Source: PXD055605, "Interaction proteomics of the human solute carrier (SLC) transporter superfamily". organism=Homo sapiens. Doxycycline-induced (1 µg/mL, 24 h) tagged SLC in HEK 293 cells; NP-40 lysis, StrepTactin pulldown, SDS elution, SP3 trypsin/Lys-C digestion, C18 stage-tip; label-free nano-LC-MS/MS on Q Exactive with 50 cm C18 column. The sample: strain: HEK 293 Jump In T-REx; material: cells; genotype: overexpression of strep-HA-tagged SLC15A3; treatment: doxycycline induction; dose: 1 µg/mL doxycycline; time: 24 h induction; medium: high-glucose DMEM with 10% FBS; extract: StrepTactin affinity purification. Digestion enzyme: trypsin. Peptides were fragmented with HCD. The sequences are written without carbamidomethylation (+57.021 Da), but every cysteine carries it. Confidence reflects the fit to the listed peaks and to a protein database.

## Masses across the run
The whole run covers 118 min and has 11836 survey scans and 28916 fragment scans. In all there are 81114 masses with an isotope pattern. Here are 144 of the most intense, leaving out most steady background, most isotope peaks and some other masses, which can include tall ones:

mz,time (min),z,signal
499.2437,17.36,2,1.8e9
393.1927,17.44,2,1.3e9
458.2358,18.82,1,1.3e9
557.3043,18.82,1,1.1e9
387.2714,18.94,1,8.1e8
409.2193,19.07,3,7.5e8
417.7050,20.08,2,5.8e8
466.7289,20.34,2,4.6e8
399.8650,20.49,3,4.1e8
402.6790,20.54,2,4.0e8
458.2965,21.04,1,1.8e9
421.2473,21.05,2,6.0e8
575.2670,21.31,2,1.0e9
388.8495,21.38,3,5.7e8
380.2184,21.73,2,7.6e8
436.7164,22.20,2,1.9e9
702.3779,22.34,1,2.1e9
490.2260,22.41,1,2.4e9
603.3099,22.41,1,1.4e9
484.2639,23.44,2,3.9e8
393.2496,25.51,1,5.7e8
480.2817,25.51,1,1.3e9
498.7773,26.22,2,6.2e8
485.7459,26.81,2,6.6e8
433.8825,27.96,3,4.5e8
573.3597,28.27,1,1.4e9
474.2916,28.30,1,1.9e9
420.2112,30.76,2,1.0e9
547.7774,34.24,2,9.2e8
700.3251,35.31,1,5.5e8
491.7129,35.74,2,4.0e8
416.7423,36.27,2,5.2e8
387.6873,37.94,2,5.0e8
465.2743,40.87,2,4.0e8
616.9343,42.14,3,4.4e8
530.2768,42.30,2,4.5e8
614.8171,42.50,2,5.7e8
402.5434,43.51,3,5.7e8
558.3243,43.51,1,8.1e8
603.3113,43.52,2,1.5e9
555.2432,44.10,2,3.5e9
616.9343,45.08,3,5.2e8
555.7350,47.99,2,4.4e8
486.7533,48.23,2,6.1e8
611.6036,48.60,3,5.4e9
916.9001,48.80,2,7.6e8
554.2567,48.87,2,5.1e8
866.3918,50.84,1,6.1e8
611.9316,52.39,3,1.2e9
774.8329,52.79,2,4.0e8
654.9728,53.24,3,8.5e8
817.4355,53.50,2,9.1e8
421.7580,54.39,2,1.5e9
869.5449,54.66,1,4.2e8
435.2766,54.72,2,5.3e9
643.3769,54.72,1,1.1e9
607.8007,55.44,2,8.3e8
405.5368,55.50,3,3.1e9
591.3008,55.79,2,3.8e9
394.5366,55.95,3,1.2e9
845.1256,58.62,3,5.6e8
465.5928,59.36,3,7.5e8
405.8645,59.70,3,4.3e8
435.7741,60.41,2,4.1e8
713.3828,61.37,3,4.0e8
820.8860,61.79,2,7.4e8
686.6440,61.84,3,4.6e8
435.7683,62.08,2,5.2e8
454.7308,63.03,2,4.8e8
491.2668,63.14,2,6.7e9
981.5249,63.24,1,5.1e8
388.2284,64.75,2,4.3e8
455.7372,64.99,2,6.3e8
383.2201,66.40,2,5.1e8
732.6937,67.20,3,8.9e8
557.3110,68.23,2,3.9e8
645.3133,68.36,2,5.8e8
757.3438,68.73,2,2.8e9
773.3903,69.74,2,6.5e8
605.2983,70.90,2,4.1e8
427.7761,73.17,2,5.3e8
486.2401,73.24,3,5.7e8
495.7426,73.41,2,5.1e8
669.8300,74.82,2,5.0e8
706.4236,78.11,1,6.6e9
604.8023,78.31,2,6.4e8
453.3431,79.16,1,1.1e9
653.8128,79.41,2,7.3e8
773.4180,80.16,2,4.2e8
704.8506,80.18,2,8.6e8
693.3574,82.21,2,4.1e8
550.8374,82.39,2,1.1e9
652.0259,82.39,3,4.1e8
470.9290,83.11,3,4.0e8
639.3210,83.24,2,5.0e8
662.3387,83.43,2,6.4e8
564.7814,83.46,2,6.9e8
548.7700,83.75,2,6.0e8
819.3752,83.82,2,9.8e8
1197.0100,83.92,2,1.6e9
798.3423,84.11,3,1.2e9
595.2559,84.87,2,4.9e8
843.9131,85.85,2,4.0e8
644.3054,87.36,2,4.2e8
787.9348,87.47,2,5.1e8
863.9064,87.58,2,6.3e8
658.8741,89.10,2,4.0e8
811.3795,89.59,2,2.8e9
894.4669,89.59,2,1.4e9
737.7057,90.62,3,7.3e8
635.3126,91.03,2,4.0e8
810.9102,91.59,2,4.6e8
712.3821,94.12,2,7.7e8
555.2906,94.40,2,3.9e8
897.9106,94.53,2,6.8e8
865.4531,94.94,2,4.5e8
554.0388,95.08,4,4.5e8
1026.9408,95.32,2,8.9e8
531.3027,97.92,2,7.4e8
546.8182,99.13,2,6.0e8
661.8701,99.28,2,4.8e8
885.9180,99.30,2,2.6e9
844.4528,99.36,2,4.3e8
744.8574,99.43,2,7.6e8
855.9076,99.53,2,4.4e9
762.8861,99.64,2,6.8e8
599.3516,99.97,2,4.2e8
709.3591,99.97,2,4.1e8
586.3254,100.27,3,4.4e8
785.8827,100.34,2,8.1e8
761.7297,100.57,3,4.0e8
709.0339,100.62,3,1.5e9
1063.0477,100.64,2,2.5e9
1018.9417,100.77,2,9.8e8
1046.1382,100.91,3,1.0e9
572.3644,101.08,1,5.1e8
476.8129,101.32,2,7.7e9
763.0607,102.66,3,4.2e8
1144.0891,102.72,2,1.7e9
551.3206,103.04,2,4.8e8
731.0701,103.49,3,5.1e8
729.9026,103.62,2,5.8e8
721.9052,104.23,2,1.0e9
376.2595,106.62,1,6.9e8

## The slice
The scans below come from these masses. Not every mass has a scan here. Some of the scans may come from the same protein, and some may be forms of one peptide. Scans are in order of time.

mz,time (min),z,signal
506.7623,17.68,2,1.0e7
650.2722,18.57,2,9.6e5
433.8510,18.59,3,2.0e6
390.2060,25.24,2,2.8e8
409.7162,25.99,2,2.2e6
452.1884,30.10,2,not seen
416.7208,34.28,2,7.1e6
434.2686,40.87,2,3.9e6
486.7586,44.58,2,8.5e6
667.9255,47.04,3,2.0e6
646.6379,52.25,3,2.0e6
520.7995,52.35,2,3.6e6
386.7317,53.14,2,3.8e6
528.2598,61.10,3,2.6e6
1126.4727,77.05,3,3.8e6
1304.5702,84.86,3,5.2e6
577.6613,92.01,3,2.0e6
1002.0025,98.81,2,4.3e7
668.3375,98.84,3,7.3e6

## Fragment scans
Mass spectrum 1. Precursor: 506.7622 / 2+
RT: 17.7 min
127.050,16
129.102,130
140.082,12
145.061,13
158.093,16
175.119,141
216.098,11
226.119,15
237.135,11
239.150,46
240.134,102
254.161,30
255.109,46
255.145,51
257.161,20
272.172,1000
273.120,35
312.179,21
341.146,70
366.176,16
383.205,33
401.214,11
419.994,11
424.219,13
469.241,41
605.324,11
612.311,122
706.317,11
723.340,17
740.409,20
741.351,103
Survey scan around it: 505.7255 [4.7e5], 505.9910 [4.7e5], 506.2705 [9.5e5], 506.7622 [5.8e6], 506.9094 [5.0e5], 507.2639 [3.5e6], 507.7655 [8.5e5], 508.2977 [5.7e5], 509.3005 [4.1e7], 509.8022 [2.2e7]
Candidate: GSQKPQDPR
Confidence: almost certain
From: E3 ubiquitin-protein ligase RNF5 (RNF5, Q99942)
Matched peaks: 127.050 [b2-H2O], 145.061 [b2], 158.093 [y1-NH3], 175.119 [y1], 216.098 [int(SQ)], 226.119 [int(PQ)], 254.161 [y2-H2O], 255.109 [b3-H2O], 255.145 [y2-NH3], 257.161 [int(QK)], 272.172 [y2], 273.120 [b3], 341.146 [int(PQD)], 383.205 [b4-H2O], 401.214 [b4], 469.241 [y8-H2O++], 612.311 [y5], 723.340 [b7-H2O], 740.409 [y6], 741.351 [b7]

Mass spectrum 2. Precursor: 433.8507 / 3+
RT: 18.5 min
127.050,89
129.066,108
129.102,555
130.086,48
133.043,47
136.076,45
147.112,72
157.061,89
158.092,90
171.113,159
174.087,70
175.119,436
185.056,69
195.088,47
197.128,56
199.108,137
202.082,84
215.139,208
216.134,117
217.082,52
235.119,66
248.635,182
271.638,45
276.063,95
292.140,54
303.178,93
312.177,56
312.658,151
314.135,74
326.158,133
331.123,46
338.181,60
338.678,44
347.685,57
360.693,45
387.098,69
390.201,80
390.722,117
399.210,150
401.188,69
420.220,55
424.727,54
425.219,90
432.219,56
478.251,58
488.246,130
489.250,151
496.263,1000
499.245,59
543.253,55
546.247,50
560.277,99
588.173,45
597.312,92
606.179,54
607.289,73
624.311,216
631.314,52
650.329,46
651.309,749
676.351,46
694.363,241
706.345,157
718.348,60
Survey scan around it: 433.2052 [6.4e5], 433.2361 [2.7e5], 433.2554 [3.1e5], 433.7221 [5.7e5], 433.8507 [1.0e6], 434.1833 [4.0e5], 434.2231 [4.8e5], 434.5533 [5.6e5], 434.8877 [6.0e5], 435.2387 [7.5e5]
Candidate: NSECDPTPSHR
Confidence: almost certain
From: Fanconi anemia group D2 protein (FANCD2, Q9BXW9)
Matched peaks: 133.043 [immonium C(cam)], 158.092 [y1-NH3], 174.087 [a2], 175.119 [y1], 185.056 [b2-NH3], 202.082 [b2], 248.635 [y4++], 312.177 [y2], 314.135 [int(DPT)], 331.123 [b3], 338.678 [y6-H2O++], 347.685 [y6++], 399.210 [y3], 478.251 [y4-H2O], 496.263 [y4], 588.173 [b5-H2O], 597.312 [y5], 606.179 [b5], 676.351 [y6-H2O], 694.363 [y6]

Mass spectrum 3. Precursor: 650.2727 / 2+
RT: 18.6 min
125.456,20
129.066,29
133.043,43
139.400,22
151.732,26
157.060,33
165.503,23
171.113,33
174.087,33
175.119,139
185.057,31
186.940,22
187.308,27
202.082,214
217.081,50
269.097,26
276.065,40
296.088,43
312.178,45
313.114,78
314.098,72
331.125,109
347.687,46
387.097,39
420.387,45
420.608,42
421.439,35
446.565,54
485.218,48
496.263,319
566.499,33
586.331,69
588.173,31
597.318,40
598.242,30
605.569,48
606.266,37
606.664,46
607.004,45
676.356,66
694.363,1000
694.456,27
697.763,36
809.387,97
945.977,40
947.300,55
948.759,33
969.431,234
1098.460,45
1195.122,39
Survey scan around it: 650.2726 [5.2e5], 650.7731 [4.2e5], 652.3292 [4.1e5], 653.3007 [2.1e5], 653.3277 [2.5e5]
The same neutral mass as scan 2, in a different charge state and at about the same time. Shared peaks include that scan's b2, b3, y1, y2, y4, y5, y6 and y6++.
Candidate: NSECDPTPSHR
Confidence: almost certain
From: Fanconi anemia group D2 protein (FANCD2, Q9BXW9)
Matched peaks: 133.043 [immonium C(cam)], 174.087 [a2], 175.119 [y1], 185.057 [b2-NH3], 202.082 [b2], 217.081 [int(SE)], 276.065 [int(CD)], 312.178 [y2], 313.114 [b3-H2O], 314.098 [b3-NH3], 331.125 [b3], 347.687 [y6++], 485.218 [y8++], 496.263 [y4], 588.173 [b5-H2O], 597.318 [y5], 676.356 [y6-H2O], 694.363 [y6], 809.387 [y7], 969.431 [y8], 1098.460 [y9]

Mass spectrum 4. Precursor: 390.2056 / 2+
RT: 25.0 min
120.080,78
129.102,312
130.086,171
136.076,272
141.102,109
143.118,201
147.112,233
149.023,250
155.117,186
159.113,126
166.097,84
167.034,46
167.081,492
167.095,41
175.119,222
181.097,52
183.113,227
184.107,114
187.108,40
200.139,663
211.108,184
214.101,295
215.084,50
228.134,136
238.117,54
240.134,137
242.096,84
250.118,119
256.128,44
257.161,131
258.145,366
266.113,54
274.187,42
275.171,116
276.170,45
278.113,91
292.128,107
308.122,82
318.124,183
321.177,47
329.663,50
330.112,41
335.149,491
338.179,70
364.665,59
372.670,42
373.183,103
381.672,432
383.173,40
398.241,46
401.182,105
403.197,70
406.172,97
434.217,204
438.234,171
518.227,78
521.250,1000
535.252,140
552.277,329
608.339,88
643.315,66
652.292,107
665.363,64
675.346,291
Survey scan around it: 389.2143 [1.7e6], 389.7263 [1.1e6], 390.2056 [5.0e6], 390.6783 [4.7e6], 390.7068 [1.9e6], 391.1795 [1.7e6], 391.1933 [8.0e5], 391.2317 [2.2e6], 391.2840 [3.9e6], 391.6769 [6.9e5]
Candidate: NLGNYAK
Confidence: about even
Matched peaks: 129.102 [y1-H2O], 130.086 [y1-NH3], 136.076 [immonium Y], 147.112 [y1], 200.139 [a2], 211.108 [b2-NH3], 228.134 [b2], 257.161 [a3], 406.172 [int(GNYA)], 535.252 [y5-NH3], 552.277 [y5], 665.363 [y6]

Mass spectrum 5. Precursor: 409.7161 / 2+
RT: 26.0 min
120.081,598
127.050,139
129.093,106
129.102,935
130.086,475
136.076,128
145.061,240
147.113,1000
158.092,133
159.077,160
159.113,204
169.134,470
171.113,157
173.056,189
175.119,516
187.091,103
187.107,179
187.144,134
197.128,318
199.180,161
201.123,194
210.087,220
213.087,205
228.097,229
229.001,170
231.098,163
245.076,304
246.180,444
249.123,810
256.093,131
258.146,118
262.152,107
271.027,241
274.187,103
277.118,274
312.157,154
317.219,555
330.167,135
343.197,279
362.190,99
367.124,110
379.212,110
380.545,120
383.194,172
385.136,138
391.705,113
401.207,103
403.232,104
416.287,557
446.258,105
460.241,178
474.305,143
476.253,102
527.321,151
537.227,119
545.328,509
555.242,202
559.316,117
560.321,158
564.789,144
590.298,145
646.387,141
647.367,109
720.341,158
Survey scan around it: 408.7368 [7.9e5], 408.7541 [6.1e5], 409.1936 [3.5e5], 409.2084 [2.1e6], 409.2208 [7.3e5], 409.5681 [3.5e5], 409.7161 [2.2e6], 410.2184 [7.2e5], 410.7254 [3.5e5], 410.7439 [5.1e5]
Candidate: DGTEVAVK
Confidence: almost certain
From: Atypical kinase COQ8B, mitochondrial (COQ8B, Q96D53)
Matched peaks: 129.102 [y1-H2O], 130.086 [y1-NH3], 145.061 [a2], 147.113 [y1], 173.056 [b2], 246.180 [y2], 256.093 [b3-H2O], 312.157 [int(TEV-H2O)], 317.219 [y3], 330.167 [int(TEV)], 343.197 [y7-H2O++], 385.136 [b4-H2O], 401.207 [prec-NH3++], 416.287 [y4], 527.321 [y5-H2O], 545.328 [y5], 555.242 [b6-H2O]

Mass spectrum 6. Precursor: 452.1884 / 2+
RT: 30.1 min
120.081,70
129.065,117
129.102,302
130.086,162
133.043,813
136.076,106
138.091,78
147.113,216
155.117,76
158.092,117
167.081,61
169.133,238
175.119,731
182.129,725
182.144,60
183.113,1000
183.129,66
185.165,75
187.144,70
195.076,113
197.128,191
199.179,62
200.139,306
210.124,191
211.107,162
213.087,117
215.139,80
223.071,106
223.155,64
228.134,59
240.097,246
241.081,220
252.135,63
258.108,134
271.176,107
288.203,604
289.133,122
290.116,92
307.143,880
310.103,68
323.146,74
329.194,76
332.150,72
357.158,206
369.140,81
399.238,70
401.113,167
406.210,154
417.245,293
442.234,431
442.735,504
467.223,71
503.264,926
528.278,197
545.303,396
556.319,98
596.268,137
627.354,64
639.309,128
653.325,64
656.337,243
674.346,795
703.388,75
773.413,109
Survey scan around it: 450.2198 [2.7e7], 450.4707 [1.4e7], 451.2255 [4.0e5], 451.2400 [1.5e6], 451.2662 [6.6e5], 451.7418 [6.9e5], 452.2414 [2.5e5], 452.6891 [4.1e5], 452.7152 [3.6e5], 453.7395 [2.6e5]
Candidate: [-17.0265]-QECPVCK
Confidence: almost certain
From: E3 ubiquitin-protein ligase RNF5 (RNF5, Q99942)
Matched peaks: 129.102 [y1-H2O], 130.086 [y1-NH3], 133.043 [immonium C(cam)], 147.113 [y1], 213.087 [a2], 223.071 [b2-H2O], 241.081 [b2], 252.135 [y4++], 289.133 [y2-H2O], 290.116 [y2-NH3], 307.143 [y2], 332.150 [y5++], 357.158 [int(CPV)], 401.113 [b3], 406.210 [y3], 503.264 [y4]

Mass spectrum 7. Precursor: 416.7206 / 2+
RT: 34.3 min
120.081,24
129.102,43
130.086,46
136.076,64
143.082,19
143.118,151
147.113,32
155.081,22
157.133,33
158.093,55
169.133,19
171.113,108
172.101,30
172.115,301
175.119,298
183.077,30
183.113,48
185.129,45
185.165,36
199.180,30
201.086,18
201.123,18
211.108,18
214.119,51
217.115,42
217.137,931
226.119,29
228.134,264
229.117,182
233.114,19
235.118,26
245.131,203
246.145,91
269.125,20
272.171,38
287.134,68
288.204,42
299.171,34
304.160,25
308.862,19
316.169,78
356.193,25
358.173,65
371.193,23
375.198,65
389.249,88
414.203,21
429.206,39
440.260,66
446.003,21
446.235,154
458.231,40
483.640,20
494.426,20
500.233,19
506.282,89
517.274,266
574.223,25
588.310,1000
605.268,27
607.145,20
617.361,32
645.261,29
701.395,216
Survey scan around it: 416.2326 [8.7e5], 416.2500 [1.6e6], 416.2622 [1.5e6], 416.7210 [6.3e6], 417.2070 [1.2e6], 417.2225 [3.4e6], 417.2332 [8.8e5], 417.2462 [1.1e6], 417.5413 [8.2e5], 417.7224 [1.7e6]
Candidate: MLAAAAER
Confidence: almost certain
From: E3 ubiquitin-protein ligase AMFR (AMFR, Q9UKV5)
Matched peaks: 143.082 [int(AA)], 157.133 [int(LA-CO)], 158.093 [y1-NH3], 175.119 [y1], 183.077 [int(AE-H2O)], 185.129 [int(LA)], 201.086 [int(AE)], 214.119 [int(AAA)], 217.137 [a2], 245.131 [b2], 287.134 [y2-NH3], 304.160 [y2], 316.169 [b3], 358.173 [y3-NH3], 375.198 [y3], 429.206 [y4-NH3], 446.235 [y4], 517.274 [y5], 588.310 [y6], 701.395 [y7]

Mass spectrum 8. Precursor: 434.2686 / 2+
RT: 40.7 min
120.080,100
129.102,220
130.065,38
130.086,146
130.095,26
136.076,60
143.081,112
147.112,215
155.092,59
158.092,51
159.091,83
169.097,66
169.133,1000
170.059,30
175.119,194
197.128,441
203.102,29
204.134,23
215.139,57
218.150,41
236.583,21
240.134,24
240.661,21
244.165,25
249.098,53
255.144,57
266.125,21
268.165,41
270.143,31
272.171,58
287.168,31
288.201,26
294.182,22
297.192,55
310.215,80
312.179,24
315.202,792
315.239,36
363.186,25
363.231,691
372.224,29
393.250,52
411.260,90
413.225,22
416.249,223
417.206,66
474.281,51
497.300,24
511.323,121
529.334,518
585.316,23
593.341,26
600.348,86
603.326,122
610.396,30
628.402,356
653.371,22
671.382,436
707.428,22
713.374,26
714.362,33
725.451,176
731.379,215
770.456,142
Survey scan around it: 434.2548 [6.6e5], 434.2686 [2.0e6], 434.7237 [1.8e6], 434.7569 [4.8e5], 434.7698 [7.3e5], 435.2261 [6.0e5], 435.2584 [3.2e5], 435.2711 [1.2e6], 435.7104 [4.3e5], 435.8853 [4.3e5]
Candidate: AAPVLTPAK
Confidence: almost certain
From: Dolichyl-diphosphooligosaccharide--protein glycosyltransferase subunit KCP2 (KRTCAP2, Q8N6L1)
Matched peaks: 129.102 [y1-H2O], 130.086 [y1-NH3], 143.081 [b2], 147.112 [y1], 169.097 [int(AP)], 169.133 [int(PV-CO)], 197.128 [int(PV)], 215.139 [int(LT)], 218.150 [y2], 240.134 [b3], 268.165 [int(APV)], 270.143 [int(TPA)], 297.192 [y3-H2O], 310.215 [int(PVL)], 315.202 [y3], 363.231 [y7++], 411.260 [int(PVLT)], 416.249 [y4], 511.323 [y5-H2O], 529.334 [y5], 610.396 [y6-H2O], 628.402 [y6], 725.451 [y7]

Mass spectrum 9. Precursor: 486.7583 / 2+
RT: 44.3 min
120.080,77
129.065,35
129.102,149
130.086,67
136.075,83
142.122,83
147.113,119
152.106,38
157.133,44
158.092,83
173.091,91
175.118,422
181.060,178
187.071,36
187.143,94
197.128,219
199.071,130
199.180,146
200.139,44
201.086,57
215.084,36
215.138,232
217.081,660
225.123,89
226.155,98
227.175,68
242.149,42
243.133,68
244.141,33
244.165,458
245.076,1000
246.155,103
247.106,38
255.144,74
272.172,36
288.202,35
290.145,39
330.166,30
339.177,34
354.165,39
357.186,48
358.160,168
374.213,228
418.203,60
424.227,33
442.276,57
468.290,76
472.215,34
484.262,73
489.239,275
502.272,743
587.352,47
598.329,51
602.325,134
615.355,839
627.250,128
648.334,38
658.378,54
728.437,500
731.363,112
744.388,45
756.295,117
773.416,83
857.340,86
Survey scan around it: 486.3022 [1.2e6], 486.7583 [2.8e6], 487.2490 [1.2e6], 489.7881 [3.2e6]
Candidate: DELLQQAR
Confidence: almost certain
From: E3 ubiquitin-protein ligase AMFR (AMFR, Q9UKV5)
Matched peaks: 158.092 [y1-NH3], 175.118 [y1], 199.180 [int(LL-CO)], 215.138 [int(EL-CO)], 217.081 [a2], 225.123 [int(EL-H2O)], 227.175 [int(LL)], 242.149 [int(LQ)], 243.133 [int(EL)], 245.076 [b2], 246.155 [y2], 330.166 [a3], 357.186 [y3-NH3], 358.160 [b3], 374.213 [y3], 484.262 [y4-H2O], 502.272 [y4], 598.329 [y5-NH3], 615.355 [y5], 728.437 [y6]

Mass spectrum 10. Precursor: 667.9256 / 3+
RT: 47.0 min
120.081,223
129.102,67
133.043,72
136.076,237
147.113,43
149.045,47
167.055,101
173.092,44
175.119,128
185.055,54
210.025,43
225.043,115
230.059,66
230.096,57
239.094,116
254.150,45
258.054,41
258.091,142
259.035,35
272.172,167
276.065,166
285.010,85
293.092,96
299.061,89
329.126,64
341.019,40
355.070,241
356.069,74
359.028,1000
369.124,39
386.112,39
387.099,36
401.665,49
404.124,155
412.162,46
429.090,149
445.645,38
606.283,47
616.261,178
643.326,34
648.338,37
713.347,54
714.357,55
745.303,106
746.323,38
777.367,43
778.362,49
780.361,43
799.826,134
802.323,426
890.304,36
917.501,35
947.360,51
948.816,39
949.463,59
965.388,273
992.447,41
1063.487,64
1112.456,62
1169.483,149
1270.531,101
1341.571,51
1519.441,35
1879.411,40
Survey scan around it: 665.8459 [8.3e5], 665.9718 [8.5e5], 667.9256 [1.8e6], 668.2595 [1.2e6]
Candidate: CDQPCATGFYGEGCSHR
Confidence: almost certain
From: Scavenger receptor class F member 2 (SCARF2, Q96GP6)
Matched peaks: 120.081 [immonium F], 133.043 [a1], 136.076 [immonium Y], 173.092 [int(AT)], 175.119 [y1], 230.096 [int(PC-CO)], 258.054 [b2-H2O], 258.091 [int(PC)], 276.065 [b2], 329.126 [int(PCA)], 386.112 [b3-H2O], 387.099 [b3-NH3], 401.665 [y7++], 404.124 [b3], 616.261 [y5], 745.303 [y6], 799.826 [y14++], 802.323 [y7], 890.304 [b8], 965.388 [y8], 1112.456 [y9], 1169.483 [y10], 1270.531 [y11], 1341.571 [y12]

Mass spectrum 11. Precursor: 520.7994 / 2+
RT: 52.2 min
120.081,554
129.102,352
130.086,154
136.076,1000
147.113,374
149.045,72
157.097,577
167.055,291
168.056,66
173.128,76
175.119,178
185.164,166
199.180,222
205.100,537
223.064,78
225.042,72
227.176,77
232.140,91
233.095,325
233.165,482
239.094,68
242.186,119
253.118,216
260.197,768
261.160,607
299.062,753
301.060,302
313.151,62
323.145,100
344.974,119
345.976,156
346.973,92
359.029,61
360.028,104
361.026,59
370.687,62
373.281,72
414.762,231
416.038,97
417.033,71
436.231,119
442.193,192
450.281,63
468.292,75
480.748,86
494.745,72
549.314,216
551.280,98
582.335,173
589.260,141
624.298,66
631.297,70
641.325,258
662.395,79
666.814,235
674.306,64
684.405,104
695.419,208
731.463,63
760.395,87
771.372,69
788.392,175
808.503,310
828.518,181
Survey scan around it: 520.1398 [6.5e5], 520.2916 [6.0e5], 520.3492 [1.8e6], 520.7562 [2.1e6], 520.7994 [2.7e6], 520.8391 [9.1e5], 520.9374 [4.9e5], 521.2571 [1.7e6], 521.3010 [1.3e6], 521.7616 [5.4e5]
Candidate: TMLINHALK
Confidence: almost certain
From: Origin recognition complex subunit 4 (ORC4, O43929)
Matched peaks: 129.102 [y1-H2O], 130.086 [y1-NH3], 147.113 [y1], 205.100 [a2], 233.095 [b2], 242.186 [y2-H2O], 260.197 [y2], 323.145 [int(NHA)], 436.231 [int(INHA)], 450.281 [y4-H2O], 468.292 [y4], 582.335 [y5], 695.419 [y6], 808.503 [y7]

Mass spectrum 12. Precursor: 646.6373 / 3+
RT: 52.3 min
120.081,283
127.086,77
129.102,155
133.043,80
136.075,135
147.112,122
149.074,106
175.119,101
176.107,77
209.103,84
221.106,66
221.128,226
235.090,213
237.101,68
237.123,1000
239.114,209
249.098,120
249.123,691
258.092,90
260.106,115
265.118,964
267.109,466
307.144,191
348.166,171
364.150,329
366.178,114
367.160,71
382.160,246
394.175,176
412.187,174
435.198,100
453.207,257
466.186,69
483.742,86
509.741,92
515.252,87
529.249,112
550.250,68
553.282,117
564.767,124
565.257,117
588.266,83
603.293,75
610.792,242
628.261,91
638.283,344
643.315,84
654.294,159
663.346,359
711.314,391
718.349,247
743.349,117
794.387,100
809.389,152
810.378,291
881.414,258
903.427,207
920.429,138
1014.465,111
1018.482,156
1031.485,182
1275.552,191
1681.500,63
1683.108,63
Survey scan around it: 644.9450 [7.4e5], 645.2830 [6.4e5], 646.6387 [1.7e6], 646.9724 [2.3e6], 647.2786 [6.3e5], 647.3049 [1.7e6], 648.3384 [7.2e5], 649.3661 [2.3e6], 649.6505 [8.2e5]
Candidate: HEVSPLPCHAVGPYSCK
Confidence: almost certain
From: NF-X1-type zinc finger protein NFXL1 (NFXL1, Q6ZNB6)
Matched peaks: 129.102 [y1-H2O], 133.043 [immonium C(cam)], 136.075 [immonium Y], 147.112 [y1], 239.114 [a2], 249.098 [b2-H2O], 267.109 [b2], 307.144 [y2], 348.166 [b3-H2O], 366.178 [b3], 394.175 [y3], 435.198 [b4-H2O], 453.207 [b4], 466.186 [int(PCHA)], 509.741 [y9++], 529.249 [b9++], 564.767 [b10++], 565.257 [int(PCHAV)], 638.283 [y11++], 654.294 [y5], 663.346 [b6], 711.314 [y6], 743.349 [y13++], 810.378 [y7], 881.414 [y8], 920.429 [b8], 1018.482 [y9], 1275.552 [y11]

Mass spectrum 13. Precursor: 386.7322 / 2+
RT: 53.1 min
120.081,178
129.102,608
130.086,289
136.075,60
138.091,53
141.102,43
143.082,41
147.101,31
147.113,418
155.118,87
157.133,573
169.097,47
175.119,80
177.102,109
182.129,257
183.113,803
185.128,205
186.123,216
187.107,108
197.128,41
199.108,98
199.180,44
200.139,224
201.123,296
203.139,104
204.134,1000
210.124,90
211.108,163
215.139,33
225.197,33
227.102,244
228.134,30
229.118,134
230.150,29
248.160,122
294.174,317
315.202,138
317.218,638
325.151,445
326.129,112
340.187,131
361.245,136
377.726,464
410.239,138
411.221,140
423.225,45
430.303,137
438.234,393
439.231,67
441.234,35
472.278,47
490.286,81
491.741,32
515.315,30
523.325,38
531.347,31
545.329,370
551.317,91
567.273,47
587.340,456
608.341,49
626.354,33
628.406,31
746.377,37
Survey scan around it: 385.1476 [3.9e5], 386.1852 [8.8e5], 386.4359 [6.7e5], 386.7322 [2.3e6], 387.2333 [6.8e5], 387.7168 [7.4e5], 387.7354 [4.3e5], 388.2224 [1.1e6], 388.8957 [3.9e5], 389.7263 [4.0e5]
Candidate: QVDLIGK
Confidence: almost certain
From: Nucleolar RNA helicase 2 (DDX21, Q9NR30)
Matched peaks: 129.102 [y1-H2O], 130.086 [y1-NH3], 147.113 [y1], 186.123 [y2-H2O], 187.107 [y2-NH3], 200.139 [a2], 201.123 [int(DL-CO)], 204.134 [y2], 210.124 [b2-H2O], 211.108 [b2-NH3], 228.134 [b2], 229.118 [int(DL)], 317.218 [y3], 325.151 [b3-H2O], 377.726 [prec-H2O++], 430.303 [y4], 438.234 [b4-H2O], 545.329 [y5], 551.317 [b5-H2O], 608.341 [b6-H2O], 626.354 [b6]

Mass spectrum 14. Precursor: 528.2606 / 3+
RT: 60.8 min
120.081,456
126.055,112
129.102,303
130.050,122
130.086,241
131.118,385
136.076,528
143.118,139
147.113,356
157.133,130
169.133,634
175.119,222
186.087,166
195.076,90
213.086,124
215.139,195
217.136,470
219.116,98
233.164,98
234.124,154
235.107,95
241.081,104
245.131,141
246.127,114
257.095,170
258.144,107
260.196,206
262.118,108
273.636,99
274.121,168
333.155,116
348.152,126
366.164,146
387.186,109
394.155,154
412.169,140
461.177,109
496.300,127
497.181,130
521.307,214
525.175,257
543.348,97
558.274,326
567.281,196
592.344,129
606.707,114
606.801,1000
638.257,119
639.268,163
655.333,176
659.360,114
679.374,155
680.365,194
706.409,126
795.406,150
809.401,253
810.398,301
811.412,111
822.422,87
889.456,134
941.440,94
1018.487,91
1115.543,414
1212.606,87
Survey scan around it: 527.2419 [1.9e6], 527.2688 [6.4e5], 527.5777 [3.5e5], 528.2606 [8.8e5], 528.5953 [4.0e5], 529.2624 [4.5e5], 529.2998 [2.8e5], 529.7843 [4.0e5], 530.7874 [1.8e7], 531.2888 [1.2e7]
Candidate: LCPPPEETYALHR
Confidence: almost certain
From: Atypical kinase COQ8B, mitochondrial (COQ8B, Q96D53)
Matched peaks: 136.076 [immonium Y], 175.119 [y1], 246.127 [a2], 274.121 [b2], 496.300 [y4], 558.274 [y9++], 606.801 [y10++], 655.333 [y11++], 659.360 [y5], 889.456 [y7], 1018.487 [y8], 1115.543 [y9], 1212.606 [y10]

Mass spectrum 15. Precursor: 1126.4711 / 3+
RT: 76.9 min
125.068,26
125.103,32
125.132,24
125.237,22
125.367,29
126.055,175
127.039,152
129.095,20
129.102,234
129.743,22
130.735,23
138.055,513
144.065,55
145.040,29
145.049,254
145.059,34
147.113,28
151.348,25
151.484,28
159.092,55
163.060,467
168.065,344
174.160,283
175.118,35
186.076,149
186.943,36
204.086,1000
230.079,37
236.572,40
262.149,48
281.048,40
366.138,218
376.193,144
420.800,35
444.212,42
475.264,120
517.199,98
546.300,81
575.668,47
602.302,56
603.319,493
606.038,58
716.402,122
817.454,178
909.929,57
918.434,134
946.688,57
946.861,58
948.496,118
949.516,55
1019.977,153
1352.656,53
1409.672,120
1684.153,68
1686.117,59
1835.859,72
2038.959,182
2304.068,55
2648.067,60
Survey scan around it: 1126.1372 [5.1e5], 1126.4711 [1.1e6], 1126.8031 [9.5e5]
Candidate: WTNDLGSN[+1540.5285]MTIGAVNSR via the M+1 peak
Confidence: highly likely
From: Avidin (AVD, P02701, Gallus gallus), a common contaminant
Matched peaks: 138.055 [ox HexNAc fragment], 144.065 [ox HexNAc fragment], 145.059 [int(GS)], 159.092 [immonium W], 168.065 [ox HexNAc-2H2O], 175.118 [y1], 186.076 [ox HexNAc-H2O], 204.086 [ox HexNAc], 230.079 [int(ND)], 262.149 [y2], 366.138 [ox HexHexNAc], 376.193 [y3], 475.264 [y4], 517.199 [b4], 546.300 [y5], 603.319 [y6], 716.402 [y7], 817.454 [y8], 918.434 [Y0++], 948.496 [y9], 1019.977 [Y1++], 1835.859 [Y0], 2038.959 [Y1]

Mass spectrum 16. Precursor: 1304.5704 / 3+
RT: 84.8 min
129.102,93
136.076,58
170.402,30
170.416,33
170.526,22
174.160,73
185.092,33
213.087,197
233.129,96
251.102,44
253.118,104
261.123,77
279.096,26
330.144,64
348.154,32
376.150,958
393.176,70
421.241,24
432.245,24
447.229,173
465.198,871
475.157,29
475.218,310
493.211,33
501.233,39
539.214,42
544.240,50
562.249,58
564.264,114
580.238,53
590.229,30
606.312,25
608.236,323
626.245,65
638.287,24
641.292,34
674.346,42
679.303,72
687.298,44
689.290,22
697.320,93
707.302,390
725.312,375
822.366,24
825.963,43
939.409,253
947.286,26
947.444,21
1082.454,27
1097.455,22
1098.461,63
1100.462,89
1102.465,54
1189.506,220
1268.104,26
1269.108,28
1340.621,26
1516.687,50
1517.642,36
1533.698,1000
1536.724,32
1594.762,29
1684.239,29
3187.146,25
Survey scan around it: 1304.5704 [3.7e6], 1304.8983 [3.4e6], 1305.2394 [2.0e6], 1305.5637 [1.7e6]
Candidate: unknown

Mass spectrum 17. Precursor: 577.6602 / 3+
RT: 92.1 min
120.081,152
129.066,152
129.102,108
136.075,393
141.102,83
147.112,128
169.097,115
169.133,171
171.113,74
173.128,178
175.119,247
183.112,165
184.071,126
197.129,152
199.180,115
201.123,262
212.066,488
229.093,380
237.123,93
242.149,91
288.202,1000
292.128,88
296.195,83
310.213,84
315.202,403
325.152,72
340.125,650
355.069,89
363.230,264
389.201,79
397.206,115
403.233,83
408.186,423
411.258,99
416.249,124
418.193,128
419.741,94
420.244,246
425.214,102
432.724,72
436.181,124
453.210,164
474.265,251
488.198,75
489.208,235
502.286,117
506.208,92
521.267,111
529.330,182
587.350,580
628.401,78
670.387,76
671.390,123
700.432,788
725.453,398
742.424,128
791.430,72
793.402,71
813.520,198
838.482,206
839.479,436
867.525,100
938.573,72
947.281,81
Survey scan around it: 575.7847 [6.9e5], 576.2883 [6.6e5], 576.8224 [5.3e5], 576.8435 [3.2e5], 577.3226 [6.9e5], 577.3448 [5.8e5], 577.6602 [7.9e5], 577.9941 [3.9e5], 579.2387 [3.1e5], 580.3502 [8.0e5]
Against scan 8, the neutral mass is about 863.44 Da heavier. Shared peaks include that scan's y1, y3, y4, y5, y6, y7 and y7++.
Candidate: ISSTLYQAAAPVLTPAK
Confidence: almost certain
From: Dolichyl-diphosphooligosaccharide--protein glycosyltransferase subunit KCP2 (KRTCAP2, Q8N6L1)
Matched peaks: 129.102 [y1-H2O], 136.075 [immonium Y], 147.112 [y1], 173.128 [a2], 183.112 [b2-H2O], 201.123 [b2], 310.213 [int(PVL)], 315.202 [y3], 363.230 [y7++], 389.201 [b4], 411.258 [int(PVLT)], 416.249 [y4], 502.286 [b5], 529.330 [y5], 628.401 [y6], 725.453 [y7], 793.402 [b7], 867.525 [y9]

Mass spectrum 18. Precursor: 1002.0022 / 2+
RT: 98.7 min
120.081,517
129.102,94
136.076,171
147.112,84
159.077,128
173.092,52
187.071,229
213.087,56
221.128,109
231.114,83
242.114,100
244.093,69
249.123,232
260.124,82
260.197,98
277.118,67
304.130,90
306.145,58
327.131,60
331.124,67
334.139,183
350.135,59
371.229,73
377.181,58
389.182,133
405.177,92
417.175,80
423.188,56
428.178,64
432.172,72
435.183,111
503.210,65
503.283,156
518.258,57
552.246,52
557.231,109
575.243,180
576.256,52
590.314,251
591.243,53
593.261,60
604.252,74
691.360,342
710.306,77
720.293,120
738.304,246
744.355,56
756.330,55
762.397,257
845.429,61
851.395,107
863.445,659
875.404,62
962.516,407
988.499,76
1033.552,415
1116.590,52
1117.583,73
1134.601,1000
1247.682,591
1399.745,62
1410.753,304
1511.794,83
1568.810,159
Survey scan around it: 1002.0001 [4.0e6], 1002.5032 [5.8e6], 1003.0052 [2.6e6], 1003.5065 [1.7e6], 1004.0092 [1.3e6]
Candidate: GEFTGTYITAVTATSNEIK
Confidence: almost certain
From: Avidin (AVD, P02701, Gallus gallus), a common contaminant
Matched peaks: 120.081 [immonium F], 129.102 [y1-H2O], 136.076 [immonium Y], 147.112 [y1], 159.077 [a2], 173.092 [int(TA)], 187.071 [b2], 221.128 [int(FT-CO)], 231.114 [int(FT-H2O)], 242.114 [int(TGT-H2O)], 244.093 [int(NE)], 249.123 [int(FT)], 260.124 [int(TGT)], 260.197 [y2], 277.118 [int(EF)], 306.145 [a3], 331.124 [int(SNE)], 334.139 [b3], 371.229 [y3-H2O], 417.175 [b4-H2O], 423.188 [int(TGTY)], 432.172 [int(TSNE)], 435.183 [b4], 503.283 [y4], 575.243 [b6-H2O], 590.314 [y5], 593.261 [b6], 691.360 [y6], 738.304 [b7-H2O], 762.397 [y7], 845.429 [y8-H2O], 851.395 [b8-H2O], 863.445 [y8], 962.516 [y9], 1033.552 [y10], 1116.590 [y11-H2O], 1117.583 [y11-NH3], 1134.601 [y11], 1247.682 [y12], 1410.753 [y13], 1511.794 [y14], 1568.810 [y15]

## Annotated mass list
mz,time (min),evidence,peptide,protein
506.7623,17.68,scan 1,GSQKPQDPR,RNF5
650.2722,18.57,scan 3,NSECDPTPSHR,FANCD2
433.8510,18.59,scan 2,NSECDPTPSHR,FANCD2
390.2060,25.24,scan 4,NLGNYAK (uncertain),-
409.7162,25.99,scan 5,DGTEVAVK,COQ8B
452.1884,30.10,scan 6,[-17.0265]-QECPVCK,RNF5
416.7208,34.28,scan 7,MLAAAAER,AMFR
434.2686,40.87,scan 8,AAPVLTPAK,KRTCAP2
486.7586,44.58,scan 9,DELLQQAR,AMFR
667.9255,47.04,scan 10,CDQPCATGFYGEGCSHR,SCARF2
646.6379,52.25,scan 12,HEVSPLPCHAVGPYSCK,NFXL1
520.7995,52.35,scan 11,TMLINHALK,ORC4
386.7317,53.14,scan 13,QVDLIGK,DDX21
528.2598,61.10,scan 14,LCPPPEETYALHR,COQ8B
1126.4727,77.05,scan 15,WTNDLGSN[+1540.5285]MTIGAVNSR via the M+1 peak,"AVD of Gallus gallus, a contaminant"
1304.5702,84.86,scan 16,unlabelled,-
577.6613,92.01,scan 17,ISSTLYQAAAPVLTPAK,KRTCAP2
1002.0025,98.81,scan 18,GEFTGTYITAVTATSNEIK,"AVD of Gallus gallus, a contaminant"
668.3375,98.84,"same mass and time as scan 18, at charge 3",GEFTGTYITAVTATSNEIK,"AVD of Gallus gallus, a contaminant"

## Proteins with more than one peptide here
- Scans 1 and 6: 2 peptides of E3 ubiquitin-protein ligase RNF5 (RNF5, Q99942). These scans cover residues 62-68 and 83-91 of its 180 residues.
- Scans 5 and 14: 2 peptides of Atypical kinase COQ8B, mitochondrial (COQ8B, Q96D53). These scans cover residues 230-237 and 478-490 of its 544 residues.
- Scans 7 and 9: 2 peptides of E3 ubiquitin-protein ligase AMFR (AMFR, Q9UKV5). These scans cover residues 587-594 and 628-635 of its 643 residues.
- Scans 8 and 17: 2 peptides of Dolichyl-diphosphooligosaccharide--protein glycosyltransferase subunit KCP2 (KRTCAP2, Q8N6L1). These scans cover residues 111-127 of its 136 residues.
- Scans 15 and 18: 2 peptides of Avidin (AVD, P02701, Gallus gallus), a common contaminant. These scans cover residues 34-69 of its 152 residues.